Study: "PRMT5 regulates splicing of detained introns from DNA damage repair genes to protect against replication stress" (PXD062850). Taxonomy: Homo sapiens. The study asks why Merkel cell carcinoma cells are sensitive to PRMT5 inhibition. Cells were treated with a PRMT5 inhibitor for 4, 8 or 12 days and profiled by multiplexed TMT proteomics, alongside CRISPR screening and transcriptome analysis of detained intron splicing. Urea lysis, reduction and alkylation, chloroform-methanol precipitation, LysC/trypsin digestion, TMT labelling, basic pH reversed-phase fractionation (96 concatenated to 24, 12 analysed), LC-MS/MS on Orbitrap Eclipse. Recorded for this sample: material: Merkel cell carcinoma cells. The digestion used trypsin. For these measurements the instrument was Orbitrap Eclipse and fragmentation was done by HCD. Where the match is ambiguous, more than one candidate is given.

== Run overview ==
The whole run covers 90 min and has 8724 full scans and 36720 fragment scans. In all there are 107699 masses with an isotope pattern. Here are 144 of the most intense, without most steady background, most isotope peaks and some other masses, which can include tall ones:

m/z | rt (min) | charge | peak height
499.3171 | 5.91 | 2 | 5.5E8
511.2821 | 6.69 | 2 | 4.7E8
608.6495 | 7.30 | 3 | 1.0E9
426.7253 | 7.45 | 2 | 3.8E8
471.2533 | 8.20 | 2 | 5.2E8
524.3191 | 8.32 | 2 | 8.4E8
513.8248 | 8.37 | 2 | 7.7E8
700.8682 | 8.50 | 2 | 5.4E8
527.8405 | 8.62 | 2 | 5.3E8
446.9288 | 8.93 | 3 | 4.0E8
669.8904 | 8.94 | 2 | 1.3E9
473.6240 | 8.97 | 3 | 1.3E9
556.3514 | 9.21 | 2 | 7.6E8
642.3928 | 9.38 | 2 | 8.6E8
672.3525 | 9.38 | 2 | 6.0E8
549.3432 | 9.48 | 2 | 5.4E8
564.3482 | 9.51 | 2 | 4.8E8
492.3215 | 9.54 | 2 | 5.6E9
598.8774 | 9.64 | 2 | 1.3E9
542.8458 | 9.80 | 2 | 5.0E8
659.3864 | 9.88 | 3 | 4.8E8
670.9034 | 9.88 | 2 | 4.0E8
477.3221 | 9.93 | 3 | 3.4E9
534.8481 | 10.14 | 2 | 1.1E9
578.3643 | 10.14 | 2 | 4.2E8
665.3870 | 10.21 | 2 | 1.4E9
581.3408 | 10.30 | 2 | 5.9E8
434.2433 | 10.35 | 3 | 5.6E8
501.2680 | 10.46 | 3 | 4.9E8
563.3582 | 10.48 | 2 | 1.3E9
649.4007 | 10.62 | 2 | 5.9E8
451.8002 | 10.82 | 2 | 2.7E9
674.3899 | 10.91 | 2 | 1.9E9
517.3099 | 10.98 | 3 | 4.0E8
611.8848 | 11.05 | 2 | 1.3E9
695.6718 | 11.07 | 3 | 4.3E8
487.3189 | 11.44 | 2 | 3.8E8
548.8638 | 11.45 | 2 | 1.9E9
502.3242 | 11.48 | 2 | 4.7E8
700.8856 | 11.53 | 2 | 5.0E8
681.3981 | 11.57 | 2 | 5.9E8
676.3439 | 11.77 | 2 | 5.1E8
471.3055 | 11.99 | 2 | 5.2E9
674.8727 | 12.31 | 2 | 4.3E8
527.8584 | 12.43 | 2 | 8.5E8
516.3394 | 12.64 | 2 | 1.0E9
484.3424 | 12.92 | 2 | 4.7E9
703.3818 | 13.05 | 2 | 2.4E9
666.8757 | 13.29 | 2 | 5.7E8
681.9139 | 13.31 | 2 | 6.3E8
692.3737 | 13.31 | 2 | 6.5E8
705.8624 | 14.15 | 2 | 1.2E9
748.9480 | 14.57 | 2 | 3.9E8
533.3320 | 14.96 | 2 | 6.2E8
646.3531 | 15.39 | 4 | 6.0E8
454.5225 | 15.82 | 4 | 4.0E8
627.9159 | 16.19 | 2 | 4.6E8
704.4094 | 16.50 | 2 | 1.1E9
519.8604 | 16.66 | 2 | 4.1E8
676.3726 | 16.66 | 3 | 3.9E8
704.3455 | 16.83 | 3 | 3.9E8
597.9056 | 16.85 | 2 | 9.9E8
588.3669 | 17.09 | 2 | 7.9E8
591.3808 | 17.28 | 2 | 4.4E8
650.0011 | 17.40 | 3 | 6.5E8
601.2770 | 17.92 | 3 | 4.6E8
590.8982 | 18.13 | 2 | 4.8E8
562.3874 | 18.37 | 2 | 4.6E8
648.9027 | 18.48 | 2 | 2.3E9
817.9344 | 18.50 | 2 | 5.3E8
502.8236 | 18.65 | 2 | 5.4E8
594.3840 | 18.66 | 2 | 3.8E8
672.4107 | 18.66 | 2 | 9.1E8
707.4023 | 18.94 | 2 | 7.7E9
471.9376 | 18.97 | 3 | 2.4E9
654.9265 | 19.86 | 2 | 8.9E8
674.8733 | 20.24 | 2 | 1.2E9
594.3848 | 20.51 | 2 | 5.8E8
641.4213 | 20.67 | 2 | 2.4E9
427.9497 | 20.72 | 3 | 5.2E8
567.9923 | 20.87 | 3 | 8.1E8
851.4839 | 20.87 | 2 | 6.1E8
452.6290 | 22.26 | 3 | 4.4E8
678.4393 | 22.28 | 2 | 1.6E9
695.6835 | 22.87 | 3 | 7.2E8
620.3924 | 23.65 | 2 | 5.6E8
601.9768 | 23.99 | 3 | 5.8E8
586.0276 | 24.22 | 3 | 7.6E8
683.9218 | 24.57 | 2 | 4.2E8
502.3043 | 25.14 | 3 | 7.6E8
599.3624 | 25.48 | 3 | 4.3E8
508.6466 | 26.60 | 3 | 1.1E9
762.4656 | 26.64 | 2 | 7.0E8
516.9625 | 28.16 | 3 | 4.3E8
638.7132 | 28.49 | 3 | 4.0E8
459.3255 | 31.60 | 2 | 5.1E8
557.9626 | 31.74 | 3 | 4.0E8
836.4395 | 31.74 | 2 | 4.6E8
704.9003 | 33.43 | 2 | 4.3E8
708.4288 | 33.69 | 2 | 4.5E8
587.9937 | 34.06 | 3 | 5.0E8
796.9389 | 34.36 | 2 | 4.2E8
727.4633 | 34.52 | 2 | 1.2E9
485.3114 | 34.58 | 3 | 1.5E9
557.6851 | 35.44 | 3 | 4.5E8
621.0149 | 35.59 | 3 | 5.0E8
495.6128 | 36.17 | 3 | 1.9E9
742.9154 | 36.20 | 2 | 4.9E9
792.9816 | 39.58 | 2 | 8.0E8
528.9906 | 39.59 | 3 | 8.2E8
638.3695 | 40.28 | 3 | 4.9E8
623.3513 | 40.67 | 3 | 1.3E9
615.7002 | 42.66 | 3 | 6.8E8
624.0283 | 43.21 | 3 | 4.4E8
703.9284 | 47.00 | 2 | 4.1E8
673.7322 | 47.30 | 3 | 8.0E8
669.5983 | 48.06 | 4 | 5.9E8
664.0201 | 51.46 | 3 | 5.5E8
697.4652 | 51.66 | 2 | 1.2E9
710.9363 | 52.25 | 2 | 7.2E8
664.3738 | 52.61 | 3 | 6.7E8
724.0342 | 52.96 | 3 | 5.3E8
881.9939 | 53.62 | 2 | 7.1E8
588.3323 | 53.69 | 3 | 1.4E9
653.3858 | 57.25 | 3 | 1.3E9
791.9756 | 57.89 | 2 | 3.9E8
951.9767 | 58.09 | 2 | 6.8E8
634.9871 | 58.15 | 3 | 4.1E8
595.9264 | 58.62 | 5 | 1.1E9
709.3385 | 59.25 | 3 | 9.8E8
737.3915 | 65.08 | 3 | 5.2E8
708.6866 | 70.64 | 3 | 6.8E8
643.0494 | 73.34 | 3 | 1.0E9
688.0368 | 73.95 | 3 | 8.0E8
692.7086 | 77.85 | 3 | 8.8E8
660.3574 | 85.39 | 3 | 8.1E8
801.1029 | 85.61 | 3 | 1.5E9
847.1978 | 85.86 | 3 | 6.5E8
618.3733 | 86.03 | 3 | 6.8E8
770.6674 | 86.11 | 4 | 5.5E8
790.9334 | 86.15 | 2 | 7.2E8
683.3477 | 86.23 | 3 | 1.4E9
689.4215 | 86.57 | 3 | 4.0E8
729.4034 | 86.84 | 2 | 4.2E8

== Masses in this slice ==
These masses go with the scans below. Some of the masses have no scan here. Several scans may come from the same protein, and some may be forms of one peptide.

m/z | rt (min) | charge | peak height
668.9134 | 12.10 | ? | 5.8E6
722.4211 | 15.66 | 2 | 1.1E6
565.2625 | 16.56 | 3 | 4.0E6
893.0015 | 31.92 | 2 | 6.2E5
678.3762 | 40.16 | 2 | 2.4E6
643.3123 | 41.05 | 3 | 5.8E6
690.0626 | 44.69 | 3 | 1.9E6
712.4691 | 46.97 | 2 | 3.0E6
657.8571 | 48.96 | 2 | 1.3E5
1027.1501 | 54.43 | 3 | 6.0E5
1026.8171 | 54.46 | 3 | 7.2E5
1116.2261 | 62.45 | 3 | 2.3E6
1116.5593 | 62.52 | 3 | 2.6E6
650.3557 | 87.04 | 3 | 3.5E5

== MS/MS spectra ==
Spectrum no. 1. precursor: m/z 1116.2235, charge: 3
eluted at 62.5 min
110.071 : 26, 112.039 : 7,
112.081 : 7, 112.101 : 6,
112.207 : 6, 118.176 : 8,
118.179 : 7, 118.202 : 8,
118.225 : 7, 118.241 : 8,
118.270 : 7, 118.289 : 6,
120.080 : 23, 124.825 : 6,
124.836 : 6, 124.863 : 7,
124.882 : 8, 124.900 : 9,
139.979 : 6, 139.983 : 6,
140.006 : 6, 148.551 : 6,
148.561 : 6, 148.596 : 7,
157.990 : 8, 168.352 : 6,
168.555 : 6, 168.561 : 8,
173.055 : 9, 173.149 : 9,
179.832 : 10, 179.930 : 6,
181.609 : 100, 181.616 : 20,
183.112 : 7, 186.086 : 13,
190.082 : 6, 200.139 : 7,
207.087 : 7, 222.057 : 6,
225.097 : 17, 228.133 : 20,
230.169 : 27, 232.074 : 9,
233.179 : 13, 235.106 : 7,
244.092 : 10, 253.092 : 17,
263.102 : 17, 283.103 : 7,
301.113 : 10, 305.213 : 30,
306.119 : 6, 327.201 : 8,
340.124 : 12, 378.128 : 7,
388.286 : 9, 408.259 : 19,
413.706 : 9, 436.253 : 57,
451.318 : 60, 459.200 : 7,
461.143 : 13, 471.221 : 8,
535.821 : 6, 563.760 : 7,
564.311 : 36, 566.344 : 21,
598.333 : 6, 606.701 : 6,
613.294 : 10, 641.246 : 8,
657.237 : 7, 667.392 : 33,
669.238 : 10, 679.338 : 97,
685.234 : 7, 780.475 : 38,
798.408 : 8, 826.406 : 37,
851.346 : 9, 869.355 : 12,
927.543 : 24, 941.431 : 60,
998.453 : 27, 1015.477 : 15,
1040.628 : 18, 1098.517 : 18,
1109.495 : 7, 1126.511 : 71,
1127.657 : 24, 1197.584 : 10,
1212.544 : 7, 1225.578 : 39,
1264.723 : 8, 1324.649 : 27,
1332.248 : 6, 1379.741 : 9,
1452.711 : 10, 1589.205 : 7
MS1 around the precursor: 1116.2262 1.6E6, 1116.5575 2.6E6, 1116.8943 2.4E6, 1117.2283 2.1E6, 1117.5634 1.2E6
Assigned peaks: y1+ at 451.318, y2+ at 566.344, y3+ at 667.392, y4+ at 780.475, y5+ at 927.543, y6+ at 1040.628, y7+ at 1127.657, y8+ at 1264.723, y9+ at 1379.741, b1+ at 436.253, b2+ at 564.311, b3+ at 679.338, b4+ at 826.406, b5+ at 941.431, b6+ at 998.453, b7+ at 1126.511, b8+ at 1225.578, b9+ at 1324.649, b10+ at 1452.711, a1+ at 408.259, a4+ at 798.408, a7+ at 1098.517, a8+ at 1197.584, int. DG at 173.055, int. GQ at 186.086, int. QV-CO at 200.139, int. HS-H2O at 207.087, int. HS at 225.097, int. QV at 228.133, int. AC[+57.0215] at 232.074, int. DF-CO at 235.106, int. QD at 244.092, int. DH at 253.092, int. DF at 263.102, int. DGQ at 301.113, int. QVV at 327.201, int. DHS at 340.124, int. DFD at 378.128, int. QVAC[+57.0215] at 459.200, int. C[+57.0215]GQD at 461.143, imm(H) at 110.071, imm(F) at 120.080, tag ion at 305.213
Sequences that fit: {"[+304.2071]-MQDFDGQVVQVAC[+57.0215]GQDHSLFLTDK[+304.2071]": "99%"}

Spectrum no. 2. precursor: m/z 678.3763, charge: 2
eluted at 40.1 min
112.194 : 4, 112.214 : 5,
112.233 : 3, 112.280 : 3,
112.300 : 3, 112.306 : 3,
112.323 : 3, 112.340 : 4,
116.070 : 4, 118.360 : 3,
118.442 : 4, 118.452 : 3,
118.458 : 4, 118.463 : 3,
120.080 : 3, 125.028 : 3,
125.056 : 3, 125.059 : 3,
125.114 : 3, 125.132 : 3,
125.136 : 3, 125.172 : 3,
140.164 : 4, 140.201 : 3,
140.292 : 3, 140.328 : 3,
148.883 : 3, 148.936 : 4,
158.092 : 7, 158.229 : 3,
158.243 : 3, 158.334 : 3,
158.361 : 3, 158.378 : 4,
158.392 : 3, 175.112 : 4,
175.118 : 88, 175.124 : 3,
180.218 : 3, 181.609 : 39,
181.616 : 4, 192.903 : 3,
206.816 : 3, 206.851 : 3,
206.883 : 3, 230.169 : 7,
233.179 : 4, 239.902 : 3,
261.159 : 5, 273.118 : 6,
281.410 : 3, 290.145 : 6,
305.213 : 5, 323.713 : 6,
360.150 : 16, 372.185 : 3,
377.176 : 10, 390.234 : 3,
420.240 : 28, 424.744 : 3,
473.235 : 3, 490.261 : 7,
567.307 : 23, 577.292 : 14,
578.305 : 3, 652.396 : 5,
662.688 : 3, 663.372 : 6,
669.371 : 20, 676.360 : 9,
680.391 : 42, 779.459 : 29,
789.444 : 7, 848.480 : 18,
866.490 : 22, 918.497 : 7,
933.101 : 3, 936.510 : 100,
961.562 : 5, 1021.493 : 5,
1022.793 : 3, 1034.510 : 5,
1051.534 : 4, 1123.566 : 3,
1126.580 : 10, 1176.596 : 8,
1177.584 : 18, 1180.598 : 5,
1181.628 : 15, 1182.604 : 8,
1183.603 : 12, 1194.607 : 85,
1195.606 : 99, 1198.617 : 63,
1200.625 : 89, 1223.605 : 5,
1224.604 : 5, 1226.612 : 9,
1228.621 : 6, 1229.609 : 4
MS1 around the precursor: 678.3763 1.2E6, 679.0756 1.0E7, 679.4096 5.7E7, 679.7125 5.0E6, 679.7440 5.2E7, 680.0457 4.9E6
Assigned peaks: y1+ at 175.118, y2+ at 290.145, y3+ at 377.176, y4+ at 490.261, y5+ at 577.292, y6+ at 676.360, y7+ at 789.444, y8+ at 936.510, b1+ at 420.240, b2+ at 567.307, b3+ at 680.391, b4+ at 779.459, b5+ at 866.490, b8+ at 1181.628, y1-NH3+ at 158.092, y2-NH3+ at 273.118, y3-NH3+ at 360.150, y4-NH3+ at 473.235, y8-H2O+ at 918.497, b5-H2O+ at 848.480, b6-H2O+ at 961.562, a3+ at 652.396, p-H2O++ at 669.371, int. FL at 261.159, imm(F) at 120.080, tag ion at 305.213
Sequences that fit: {"[+304.2071]-DFLVSISDR": "99%"}

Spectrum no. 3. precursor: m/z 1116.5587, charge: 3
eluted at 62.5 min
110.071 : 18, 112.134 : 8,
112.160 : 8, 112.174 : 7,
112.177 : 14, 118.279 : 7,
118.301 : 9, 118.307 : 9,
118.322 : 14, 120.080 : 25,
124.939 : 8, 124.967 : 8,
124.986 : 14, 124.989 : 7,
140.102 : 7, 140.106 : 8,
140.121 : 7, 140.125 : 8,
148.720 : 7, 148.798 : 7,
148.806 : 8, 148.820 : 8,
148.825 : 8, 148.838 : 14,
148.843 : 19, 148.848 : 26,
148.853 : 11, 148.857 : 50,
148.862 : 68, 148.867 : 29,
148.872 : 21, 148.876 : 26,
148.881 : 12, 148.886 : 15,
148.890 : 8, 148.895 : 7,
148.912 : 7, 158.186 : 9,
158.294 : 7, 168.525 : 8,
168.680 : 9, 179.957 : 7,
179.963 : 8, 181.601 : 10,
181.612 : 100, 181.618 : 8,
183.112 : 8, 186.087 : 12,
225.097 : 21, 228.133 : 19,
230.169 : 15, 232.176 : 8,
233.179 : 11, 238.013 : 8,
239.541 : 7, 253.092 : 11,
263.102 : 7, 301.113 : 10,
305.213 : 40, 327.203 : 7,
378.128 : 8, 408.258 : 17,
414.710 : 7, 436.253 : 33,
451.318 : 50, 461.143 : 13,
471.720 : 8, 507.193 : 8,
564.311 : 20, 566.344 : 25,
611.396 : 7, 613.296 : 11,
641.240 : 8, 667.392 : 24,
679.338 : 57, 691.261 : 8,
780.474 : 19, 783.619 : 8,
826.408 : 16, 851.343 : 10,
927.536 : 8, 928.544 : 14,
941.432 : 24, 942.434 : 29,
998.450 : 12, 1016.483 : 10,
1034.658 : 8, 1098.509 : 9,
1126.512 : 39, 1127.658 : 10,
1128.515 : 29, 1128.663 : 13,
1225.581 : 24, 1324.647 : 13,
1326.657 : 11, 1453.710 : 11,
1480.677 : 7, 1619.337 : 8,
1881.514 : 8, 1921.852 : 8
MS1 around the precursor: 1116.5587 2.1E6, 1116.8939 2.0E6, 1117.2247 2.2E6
Assigned peaks: y1+ at 451.318, y2+ at 566.344, y3+ at 667.392, y4+ at 780.474, y5+ at 927.536, y7+ at 1127.658, b1+ at 436.253, b2+ at 564.311, b3+ at 679.338, b4+ at 826.408, b5+ at 941.432, b6+ at 998.450, b7+ at 1126.512, b8+ at 1225.581, b9+ at 1324.647, a1+ at 408.258, a7+ at 1098.509, int. DGQ at 301.113, int. QVV at 327.203, int. DFD at 378.128, int. C[+57.0215]GQD at 461.143, imm(H) at 110.071, imm(F) at 120.080, tag ion at 305.213, y5+ 13C at 928.544, b5+ 13C at 942.434, y7+ 13C at 1128.663
Sequences that fit: {"[+304.2071]-MQDFDGQVVQVAC[+57.0215]GQDHSLFLTDK[+304.2071] at M+1": "98%"}

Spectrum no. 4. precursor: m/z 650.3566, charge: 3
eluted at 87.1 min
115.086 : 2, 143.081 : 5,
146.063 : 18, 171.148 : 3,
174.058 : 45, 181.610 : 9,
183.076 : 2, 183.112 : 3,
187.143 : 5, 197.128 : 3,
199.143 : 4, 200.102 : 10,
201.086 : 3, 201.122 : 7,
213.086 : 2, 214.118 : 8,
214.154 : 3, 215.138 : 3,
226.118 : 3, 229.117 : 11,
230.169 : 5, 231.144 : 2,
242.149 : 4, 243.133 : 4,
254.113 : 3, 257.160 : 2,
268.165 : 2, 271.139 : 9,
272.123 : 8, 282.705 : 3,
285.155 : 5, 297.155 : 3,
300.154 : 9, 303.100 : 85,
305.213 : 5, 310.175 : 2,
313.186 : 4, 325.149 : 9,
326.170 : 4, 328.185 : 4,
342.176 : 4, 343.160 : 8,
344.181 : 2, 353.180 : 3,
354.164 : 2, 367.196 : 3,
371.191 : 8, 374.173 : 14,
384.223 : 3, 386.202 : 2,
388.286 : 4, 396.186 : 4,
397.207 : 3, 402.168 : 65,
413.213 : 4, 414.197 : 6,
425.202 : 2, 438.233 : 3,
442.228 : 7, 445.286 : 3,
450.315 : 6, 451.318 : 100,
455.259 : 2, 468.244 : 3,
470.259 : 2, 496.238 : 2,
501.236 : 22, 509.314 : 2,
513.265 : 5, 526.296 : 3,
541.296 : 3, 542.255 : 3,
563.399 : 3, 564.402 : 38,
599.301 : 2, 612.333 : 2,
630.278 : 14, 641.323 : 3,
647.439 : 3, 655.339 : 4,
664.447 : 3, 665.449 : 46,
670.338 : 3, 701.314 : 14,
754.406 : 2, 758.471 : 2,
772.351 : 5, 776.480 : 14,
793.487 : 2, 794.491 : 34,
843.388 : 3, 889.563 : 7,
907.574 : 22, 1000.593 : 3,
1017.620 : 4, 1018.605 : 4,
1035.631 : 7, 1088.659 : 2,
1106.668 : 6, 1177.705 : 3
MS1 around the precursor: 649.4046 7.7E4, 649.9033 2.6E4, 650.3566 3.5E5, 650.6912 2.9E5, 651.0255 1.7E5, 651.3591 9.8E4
Assigned peaks: y1+ at 451.318, y2+ at 564.402, y2++ at 282.705, y3+ at 665.449, y4+ at 794.491, y5+ at 907.574, y6+ at 1035.631, y7+ at 1106.668, y8+ at 1177.705, b1+ at 174.058, b2+ at 303.100, b3+ at 402.168, b4+ at 501.236, b5+ at 630.278, b6+ at 701.314, b7+ at 772.351, b8+ at 843.388, y3-H2O+ at 647.439, y4-H2O+ at 776.480, y5-H2O+ at 889.563, y5-H2O++ at 445.286, y6-H2O+ at 1017.620, y6-NH3+ at 1018.605, y6-H2O++ at 509.314, y7-H2O+ at 1088.659, a1+ at 146.063, a3+ at 374.173, int. AA-CO at 115.086, int. AA at 143.081, int. VV-CO at 171.148, int. EA-H2O at 183.076, int. TL-CO at 187.143, int. TL-H2O at 197.128, int. VV at 199.143, int. AQ at 200.102, int. EA at 201.086, int. EV-CO at 201.122, int. AAA at 214.118, int. QL-CO at 214.154, int. TL at 215.138, int. EV at 229.117, int. QL at 242.149, int. LE at 243.133, int. EAA-H2O at 254.113, int. AAQ at 271.139, int. EAA at 272.123, int. AAAA at 285.155, int. VEA at 300.154, int. EVV-H2O at 310.175, int. AQL at 313.186, int. LET-H2O at 326.170, int. EVV at 328.185, int. AAAQ at 342.176, int. EAAA at 343.160, int. LET at 344.181, int. QLE-H2O at 353.180, int. QLE at 371.191, int. AAQL at 384.223, int. AQLE at 442.228, tag ion at 305.213
Sequences that fit: {"[+42.0106]-MEVVEAAAAQLETLK[+304.2071]": "99%"}

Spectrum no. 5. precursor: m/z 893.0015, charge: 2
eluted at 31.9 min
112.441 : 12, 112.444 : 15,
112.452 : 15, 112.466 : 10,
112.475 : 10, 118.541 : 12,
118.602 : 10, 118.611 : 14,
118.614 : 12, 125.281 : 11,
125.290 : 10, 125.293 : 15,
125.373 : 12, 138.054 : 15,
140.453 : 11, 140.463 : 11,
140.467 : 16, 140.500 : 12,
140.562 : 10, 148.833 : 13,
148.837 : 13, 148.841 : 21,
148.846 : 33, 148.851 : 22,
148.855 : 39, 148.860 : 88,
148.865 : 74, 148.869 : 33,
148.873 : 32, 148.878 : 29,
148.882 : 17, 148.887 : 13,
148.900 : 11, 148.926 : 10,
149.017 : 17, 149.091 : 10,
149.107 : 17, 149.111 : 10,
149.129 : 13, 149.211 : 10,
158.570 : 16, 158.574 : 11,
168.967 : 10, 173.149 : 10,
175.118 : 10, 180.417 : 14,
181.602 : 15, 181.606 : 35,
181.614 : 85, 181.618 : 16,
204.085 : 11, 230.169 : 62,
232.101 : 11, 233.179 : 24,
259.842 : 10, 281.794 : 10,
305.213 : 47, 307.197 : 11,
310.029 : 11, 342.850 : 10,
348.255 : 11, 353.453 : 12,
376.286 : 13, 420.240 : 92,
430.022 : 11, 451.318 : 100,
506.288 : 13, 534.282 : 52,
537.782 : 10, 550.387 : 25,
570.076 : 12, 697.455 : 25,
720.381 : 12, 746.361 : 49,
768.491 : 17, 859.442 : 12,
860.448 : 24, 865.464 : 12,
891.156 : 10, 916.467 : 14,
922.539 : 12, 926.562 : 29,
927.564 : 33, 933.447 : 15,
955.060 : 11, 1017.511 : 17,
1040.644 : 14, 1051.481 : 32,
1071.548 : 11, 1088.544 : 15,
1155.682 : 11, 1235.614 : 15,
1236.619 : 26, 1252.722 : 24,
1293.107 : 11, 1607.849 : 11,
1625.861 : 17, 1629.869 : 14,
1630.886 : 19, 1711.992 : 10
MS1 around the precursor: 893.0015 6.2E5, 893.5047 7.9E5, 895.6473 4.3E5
Assigned peaks: y1+ at 451.318, y2+ at 550.387, y3+ at 697.455, y4+ at 768.491, y6+ at 926.562, b1+ at 420.240, b2+ at 534.282, b4+ at 746.361, b5+ at 859.442, b6+ at 916.467, b7+ at 1017.511, b8+ at 1088.544, b9+ at 1235.614, a2+ at 506.288, tag ion at 305.213, y6+ 13C at 927.564
Sequences that fit: {"[+304.2071]-DNPDLGTAFVK[+304.2071]": "99%"}

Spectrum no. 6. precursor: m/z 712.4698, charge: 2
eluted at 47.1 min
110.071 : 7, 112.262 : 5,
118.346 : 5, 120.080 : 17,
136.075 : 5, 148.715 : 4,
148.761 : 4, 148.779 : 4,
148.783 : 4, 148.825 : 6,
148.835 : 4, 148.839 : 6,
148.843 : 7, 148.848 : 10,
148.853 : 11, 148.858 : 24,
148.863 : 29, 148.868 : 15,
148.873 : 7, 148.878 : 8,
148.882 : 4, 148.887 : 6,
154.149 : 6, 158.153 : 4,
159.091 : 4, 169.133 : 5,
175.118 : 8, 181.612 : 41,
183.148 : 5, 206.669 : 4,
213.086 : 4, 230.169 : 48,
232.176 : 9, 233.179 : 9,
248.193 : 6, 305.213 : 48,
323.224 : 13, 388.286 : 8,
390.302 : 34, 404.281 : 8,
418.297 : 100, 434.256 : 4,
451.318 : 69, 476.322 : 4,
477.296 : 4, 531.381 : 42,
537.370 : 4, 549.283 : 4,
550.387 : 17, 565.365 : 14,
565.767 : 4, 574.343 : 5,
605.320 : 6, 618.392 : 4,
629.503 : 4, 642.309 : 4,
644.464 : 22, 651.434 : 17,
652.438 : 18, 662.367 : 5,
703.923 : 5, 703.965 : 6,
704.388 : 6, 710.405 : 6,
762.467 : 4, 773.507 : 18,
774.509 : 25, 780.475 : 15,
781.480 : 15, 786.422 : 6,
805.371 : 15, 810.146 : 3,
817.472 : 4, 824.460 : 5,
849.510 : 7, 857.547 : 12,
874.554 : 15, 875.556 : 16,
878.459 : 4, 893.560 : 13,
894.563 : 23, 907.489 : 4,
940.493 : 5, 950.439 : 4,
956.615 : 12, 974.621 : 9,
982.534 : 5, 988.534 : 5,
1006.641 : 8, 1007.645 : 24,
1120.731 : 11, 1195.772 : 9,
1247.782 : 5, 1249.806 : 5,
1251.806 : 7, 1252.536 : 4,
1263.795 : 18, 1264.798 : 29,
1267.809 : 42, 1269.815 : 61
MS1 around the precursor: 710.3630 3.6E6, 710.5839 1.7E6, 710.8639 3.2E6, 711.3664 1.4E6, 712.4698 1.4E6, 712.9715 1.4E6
Assigned peaks: y1+ at 451.318, y2+ at 550.387, y3+ at 651.434, y4+ at 780.475, y5+ at 893.560, y6+ at 1006.641, b1+ at 418.297, b2+ at 531.381, b3+ at 644.464, b4+ at 773.507, b5+ at 874.554, y4-H2O+ at 762.467, y5-H2O+ at 875.556, a1+ at 390.302, tag ion at 305.213
Sequences that fit: {"[+304.2071]-LILETVK[+304.2071]": "99%"}

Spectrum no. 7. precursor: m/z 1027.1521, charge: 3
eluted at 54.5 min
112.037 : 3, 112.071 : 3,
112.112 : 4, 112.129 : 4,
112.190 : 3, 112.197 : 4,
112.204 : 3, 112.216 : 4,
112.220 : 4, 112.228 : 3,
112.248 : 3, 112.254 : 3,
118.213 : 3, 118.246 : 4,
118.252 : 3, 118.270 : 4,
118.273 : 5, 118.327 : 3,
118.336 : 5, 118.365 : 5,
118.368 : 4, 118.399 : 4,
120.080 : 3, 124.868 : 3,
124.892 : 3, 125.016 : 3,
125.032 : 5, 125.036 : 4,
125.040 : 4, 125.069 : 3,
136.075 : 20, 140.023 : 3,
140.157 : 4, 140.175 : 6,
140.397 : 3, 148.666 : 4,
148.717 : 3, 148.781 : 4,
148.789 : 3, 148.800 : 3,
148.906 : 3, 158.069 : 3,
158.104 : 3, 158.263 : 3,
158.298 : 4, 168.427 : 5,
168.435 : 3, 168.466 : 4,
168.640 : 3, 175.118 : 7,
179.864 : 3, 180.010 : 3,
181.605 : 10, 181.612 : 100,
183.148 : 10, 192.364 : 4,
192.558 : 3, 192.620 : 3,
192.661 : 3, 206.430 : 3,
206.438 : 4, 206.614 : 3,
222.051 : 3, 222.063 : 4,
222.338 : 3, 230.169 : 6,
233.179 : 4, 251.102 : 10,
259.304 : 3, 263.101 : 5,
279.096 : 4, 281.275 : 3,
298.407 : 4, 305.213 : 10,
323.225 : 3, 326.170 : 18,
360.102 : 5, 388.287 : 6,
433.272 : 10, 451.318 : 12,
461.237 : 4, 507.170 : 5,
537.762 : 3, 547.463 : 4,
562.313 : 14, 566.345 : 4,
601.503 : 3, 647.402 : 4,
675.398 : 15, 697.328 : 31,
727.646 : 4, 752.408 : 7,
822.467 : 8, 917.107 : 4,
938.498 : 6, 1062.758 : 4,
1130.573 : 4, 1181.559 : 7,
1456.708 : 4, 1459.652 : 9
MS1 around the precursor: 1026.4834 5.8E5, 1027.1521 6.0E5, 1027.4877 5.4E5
Assigned peaks: y1+ at 451.318, y2+ at 566.345, y4+ at 752.408, b1+ at 433.272, b2+ at 562.313, b3+ at 675.398, b4+ at 822.467, b7+ at 1181.559, b9+ at 1459.652, a3+ at 647.402, imm(F) at 120.080, imm(Y) at 136.075, tag ion at 305.213
Sequences that fit: {"[+304.2071]-QELFDEDYDYPLDYNTGEDK[+304.2071] at M+2": "99%"}

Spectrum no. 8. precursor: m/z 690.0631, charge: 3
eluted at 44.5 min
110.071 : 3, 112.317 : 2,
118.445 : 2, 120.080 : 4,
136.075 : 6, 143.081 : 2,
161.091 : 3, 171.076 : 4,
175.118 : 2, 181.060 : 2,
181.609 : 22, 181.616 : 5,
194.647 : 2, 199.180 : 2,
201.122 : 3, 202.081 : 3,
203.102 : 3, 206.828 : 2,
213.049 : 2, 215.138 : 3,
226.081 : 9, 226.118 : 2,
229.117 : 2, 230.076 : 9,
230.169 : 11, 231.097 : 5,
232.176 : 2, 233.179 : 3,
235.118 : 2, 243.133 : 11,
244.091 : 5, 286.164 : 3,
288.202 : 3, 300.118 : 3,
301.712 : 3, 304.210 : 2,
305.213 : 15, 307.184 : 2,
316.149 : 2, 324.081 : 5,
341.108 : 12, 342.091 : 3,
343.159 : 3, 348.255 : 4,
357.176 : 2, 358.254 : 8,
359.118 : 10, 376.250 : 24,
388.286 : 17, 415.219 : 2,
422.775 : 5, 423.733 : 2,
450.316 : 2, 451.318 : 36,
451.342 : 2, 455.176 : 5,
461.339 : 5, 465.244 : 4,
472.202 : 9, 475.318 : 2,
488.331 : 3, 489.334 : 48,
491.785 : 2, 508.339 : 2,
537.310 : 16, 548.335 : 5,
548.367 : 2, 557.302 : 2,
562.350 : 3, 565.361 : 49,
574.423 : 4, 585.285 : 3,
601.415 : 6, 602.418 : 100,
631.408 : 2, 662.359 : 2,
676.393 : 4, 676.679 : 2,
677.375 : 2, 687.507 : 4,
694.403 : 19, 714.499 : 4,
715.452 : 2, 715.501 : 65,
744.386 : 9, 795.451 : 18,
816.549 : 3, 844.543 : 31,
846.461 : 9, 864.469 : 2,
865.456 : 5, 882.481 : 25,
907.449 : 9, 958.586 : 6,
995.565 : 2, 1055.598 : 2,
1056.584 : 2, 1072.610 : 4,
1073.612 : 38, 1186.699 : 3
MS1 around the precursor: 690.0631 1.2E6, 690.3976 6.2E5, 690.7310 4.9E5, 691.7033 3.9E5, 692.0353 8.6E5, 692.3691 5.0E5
Assigned peaks: y1+ at 451.318, y2+ at 565.361, y3+ at 694.403, y4+ at 795.451, y5+ at 882.481, y6+ at 995.565, b1+ at 376.250, b2+ at 489.334, b3+ at 602.418, b4+ at 715.501, b5+ at 844.543, b6+ at 958.586, b7+ at 1073.612, b8+ at 1186.699, y2-NH3+ at 548.335, y3-H2O+ at 676.393, y3-NH3+ at 677.375, y5-H2O+ at 864.469, y5-NH3+ at 865.456, b7-H2O+ at 1055.598, b7-NH3+ at 1056.584, a1+ at 348.255, a2+ at 461.339, a3+ at 574.423, a4+ at 687.507, a5+ at 816.549, int. LS at 201.122, int. ND-CO at 202.081, int. TE-CO at 203.102, int. LE-CO at 215.138, int. EN-H2O at 226.081, int. DL at 229.117, int. ND at 230.076, int. TE at 231.097, int. LE at 243.133, int. EN at 244.091, int. DLS at 316.149, int. END-H2O at 341.108, int. NDL at 343.159, int. LEN at 357.176, int. END at 359.118, int. LEND at 472.202, tag ion at 305.213
Sequences that fit: {"[+304.2071]-AILLENDLSTENK[+304.2071]": "99%"}

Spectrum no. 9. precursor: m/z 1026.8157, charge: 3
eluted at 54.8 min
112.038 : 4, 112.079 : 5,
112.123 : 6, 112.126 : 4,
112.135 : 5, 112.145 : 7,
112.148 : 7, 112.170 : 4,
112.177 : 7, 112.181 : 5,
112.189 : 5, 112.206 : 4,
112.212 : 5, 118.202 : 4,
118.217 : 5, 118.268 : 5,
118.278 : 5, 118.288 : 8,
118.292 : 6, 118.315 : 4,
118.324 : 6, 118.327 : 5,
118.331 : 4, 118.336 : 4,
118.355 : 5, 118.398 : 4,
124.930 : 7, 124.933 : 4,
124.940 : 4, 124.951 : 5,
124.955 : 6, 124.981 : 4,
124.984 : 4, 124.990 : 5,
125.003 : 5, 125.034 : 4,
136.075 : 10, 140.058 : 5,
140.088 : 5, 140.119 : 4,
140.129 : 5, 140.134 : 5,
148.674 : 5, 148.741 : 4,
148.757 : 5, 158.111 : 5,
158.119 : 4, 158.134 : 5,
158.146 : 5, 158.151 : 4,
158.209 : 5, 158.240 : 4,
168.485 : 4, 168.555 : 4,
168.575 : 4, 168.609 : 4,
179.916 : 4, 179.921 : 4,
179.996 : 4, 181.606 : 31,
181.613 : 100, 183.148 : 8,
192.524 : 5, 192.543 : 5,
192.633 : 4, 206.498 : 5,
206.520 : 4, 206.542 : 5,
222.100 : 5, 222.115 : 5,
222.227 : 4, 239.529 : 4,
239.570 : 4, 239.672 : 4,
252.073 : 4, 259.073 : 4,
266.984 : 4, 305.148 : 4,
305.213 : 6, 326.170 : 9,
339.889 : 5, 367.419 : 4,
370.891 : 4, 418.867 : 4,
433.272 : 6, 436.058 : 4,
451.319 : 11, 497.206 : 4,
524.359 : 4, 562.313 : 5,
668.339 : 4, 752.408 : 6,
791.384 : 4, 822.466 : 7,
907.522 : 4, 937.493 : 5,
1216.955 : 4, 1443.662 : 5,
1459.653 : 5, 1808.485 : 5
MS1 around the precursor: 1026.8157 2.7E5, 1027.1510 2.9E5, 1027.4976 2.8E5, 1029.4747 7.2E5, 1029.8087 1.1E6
Assigned peaks: y1+ at 451.319, y4+ at 752.408, b1+ at 433.272, b2+ at 562.313, b4+ at 822.466, b5+ at 937.493, b9+ at 1459.653, imm(Y) at 136.075, tag ion at 305.213
Sequences that fit: {"[+304.2071]-QELFDEDYDYPLDYNTGEDK[+304.2071] at M+1": "65%", "none of these": "35%"}

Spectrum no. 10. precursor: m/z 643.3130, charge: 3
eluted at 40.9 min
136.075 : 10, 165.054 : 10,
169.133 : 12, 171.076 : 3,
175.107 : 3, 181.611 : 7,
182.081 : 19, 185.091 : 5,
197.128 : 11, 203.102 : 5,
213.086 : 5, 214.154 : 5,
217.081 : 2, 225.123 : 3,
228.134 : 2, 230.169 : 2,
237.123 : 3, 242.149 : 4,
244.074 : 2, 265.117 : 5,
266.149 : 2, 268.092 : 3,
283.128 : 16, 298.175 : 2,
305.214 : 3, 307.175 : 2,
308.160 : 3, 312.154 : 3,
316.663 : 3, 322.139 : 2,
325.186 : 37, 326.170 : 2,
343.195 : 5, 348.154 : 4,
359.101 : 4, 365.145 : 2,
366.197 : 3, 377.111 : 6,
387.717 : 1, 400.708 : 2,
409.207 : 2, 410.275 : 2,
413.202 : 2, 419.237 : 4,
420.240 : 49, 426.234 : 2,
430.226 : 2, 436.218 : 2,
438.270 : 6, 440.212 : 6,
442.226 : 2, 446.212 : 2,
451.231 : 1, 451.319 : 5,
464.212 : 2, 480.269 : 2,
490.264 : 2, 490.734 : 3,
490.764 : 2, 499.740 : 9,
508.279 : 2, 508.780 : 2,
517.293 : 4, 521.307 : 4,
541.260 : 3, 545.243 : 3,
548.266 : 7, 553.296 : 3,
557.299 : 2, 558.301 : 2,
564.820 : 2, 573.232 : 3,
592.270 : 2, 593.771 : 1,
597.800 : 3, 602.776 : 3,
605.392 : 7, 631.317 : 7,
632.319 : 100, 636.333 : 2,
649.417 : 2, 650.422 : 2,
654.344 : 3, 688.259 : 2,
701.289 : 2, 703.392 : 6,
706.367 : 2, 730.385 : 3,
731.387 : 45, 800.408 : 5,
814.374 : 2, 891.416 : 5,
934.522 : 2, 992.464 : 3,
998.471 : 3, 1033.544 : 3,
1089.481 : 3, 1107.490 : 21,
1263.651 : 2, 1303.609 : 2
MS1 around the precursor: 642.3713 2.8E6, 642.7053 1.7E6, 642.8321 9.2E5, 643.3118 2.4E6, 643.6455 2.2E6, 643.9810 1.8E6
Assigned peaks: y1+ at 182.081, y2+ at 283.128, b1+ at 420.240, b2+ at 517.293, b3+ at 632.319, b4+ at 731.387, b5+ at 891.416, b6+ at 992.464, b7+ at 1107.490, b9+ at 1303.609, y2-H2O+ at 265.117, y6-H2O+ at 706.367, b7-H2O+ at 1089.481, a4+ at 703.392, int. PV-CO at 169.133, int. TT-CO at 175.107, int. PD-CO at 185.091, int. PV at 197.128, int. TT at 203.102, int. PD at 213.086, int. QL-CO at 214.154, int. TD at 217.081, int. VQ at 228.134, int. QL at 242.149, int. PDV at 312.154, int. PVQ at 325.186, int. QLT at 343.195, int. C[+57.0215]TD-H2O at 359.101, int. C[+57.0215]TD at 377.111, int. TDPV at 413.202, int. PVQL at 438.270, int. DPVQ at 440.212, int. PDVC[+57.0215]T at 573.232, int. PDVC[+57.0215]TD at 688.259, imm(Y) at 136.075, tag ion at 305.214
Sequences that fit: {"[+304.2071]-DPDVC[+57.0215]TDPVQLTTY": "99%"}

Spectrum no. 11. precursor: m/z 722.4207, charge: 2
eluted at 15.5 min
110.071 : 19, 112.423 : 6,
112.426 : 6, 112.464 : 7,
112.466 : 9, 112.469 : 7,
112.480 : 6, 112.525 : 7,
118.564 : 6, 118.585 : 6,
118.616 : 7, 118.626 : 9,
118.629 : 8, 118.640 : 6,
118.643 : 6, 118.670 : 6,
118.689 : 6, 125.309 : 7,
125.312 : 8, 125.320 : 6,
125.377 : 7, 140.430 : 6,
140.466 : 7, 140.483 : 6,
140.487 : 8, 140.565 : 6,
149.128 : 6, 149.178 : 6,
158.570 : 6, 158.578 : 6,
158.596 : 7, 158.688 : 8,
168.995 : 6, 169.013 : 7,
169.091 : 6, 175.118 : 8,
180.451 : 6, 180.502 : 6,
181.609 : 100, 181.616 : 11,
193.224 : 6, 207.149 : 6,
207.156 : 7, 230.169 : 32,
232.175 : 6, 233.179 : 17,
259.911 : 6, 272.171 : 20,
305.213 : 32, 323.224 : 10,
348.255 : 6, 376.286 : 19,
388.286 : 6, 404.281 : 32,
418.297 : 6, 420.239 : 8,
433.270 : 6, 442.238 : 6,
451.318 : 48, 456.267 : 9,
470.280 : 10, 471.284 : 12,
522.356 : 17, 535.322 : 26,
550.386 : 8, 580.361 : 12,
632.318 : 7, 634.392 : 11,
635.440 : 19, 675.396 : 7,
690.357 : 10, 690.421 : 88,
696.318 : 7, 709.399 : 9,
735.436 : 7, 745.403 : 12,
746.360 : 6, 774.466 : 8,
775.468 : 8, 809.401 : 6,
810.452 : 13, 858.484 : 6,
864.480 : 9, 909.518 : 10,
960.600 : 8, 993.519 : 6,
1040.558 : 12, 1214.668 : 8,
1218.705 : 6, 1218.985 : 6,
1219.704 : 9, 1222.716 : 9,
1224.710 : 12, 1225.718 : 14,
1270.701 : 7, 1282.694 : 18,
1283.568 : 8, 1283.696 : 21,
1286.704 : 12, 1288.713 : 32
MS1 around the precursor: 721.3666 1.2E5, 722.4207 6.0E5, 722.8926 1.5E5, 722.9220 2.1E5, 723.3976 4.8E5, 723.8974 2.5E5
Assigned peaks: y1+ at 451.318, y2+ at 580.361, y3+ at 709.399, y4+ at 810.452, y5+ at 909.518, y6+ at 1040.558, b1+ at 404.281, b2+ at 535.322, b3+ at 634.392, b4+ at 735.436, b5+ at 864.480, b6+ at 993.519, a1+ at 376.286, tag ion at 305.213
Sequences that fit: {"[+304.2071]-VMVTEEK[+304.2071]": "99%"}

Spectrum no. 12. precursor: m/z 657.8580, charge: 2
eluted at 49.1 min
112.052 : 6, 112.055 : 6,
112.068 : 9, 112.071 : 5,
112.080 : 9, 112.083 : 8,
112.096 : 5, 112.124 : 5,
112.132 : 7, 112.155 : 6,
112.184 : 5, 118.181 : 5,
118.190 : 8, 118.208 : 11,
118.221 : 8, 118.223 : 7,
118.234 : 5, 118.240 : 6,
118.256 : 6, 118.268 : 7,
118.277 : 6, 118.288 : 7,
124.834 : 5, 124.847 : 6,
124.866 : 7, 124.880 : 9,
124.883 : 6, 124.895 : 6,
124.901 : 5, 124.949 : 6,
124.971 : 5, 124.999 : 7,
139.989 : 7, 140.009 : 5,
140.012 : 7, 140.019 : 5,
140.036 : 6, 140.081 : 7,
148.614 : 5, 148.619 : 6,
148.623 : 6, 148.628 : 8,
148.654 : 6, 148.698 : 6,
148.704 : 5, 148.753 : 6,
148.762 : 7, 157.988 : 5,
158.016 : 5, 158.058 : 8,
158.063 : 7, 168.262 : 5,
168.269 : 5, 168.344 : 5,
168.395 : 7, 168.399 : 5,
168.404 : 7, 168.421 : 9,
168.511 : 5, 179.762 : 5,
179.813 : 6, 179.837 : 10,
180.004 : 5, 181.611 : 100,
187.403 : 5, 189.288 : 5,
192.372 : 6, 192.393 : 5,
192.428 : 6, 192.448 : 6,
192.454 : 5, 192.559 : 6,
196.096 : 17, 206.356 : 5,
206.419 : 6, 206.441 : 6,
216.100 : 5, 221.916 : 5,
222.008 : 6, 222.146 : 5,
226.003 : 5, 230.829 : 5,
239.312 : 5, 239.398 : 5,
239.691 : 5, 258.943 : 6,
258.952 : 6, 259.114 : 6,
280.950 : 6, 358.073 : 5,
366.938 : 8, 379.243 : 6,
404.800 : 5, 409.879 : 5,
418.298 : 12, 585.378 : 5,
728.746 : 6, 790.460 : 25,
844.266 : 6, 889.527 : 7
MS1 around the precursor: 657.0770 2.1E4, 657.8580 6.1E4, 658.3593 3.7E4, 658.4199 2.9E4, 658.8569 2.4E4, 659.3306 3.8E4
Assigned peaks: -
Sequences that fit: no confident match

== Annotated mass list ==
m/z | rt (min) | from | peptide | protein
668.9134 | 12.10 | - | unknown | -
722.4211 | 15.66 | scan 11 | [+304.2071]-VMVTEEK[+304.2071] | RNASEH2C
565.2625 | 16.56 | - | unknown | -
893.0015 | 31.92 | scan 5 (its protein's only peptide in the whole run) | [+304.2071]-DNPDLGTAFVK[+304.2071] | ASAP1 (rests on one peptide)
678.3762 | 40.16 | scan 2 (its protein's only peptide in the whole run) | [+304.2071]-DFLVSISDR | SUCO (rests on one peptide)
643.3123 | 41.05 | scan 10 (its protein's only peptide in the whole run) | [+304.2071]-DPDVC[+57.0215]TDPVQLTTY | MRPL54 (rests on one peptide)
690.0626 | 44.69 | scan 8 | [+304.2071]-AILLENDLSTENK[+304.2071] | ANKRD11
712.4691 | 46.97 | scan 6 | [+304.2071]-LILETVK[+304.2071] | ANKRD11
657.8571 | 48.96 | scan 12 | unknown | -
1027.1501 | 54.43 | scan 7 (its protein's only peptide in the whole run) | [+304.2071]-QELFDEDYDYPLDYNTGEDK[+304.2071] at M+2 | SUCO (rests on one peptide)
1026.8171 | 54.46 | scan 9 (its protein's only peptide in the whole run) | [+304.2071]-QELFDEDYDYPLDYNTGEDK[+304.2071] at M+1 (uncertain) | SUCO, if the peptide is right (rests on one peptide)
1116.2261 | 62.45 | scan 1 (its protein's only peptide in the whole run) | [+304.2071]-MQDFDGQVVQVAC[+57.0215]GQDHSLFLTDK[+304.2071] | RCC1L (rests on one peptide)
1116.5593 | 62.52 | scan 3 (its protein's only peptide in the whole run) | [+304.2071]-MQDFDGQVVQVAC[+57.0215]GQDHSLFLTDK[+304.2071] at M+1 | RCC1L (rests on one peptide)
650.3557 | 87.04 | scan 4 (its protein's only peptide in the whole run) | [+42.0106]-MEVVEAAAAQLETLK[+304.2071] | NAF1 (rests on one peptide)

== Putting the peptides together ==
- Scans 2 and 7: 2 peptides of SUN domain-containing ossification factor (SUCO, Q9UBS9). These scans cover residues 378-386 and 470-489 of its 1254 residues. Scan 9 may belong here too.
- Scans 6 and 8: 2 peptides of Ankyrin repeat domain-containing protein 11 (ANKRD11, Q6UB99). These scans cover residues 671-683 and 876-882 of its 2663 residues.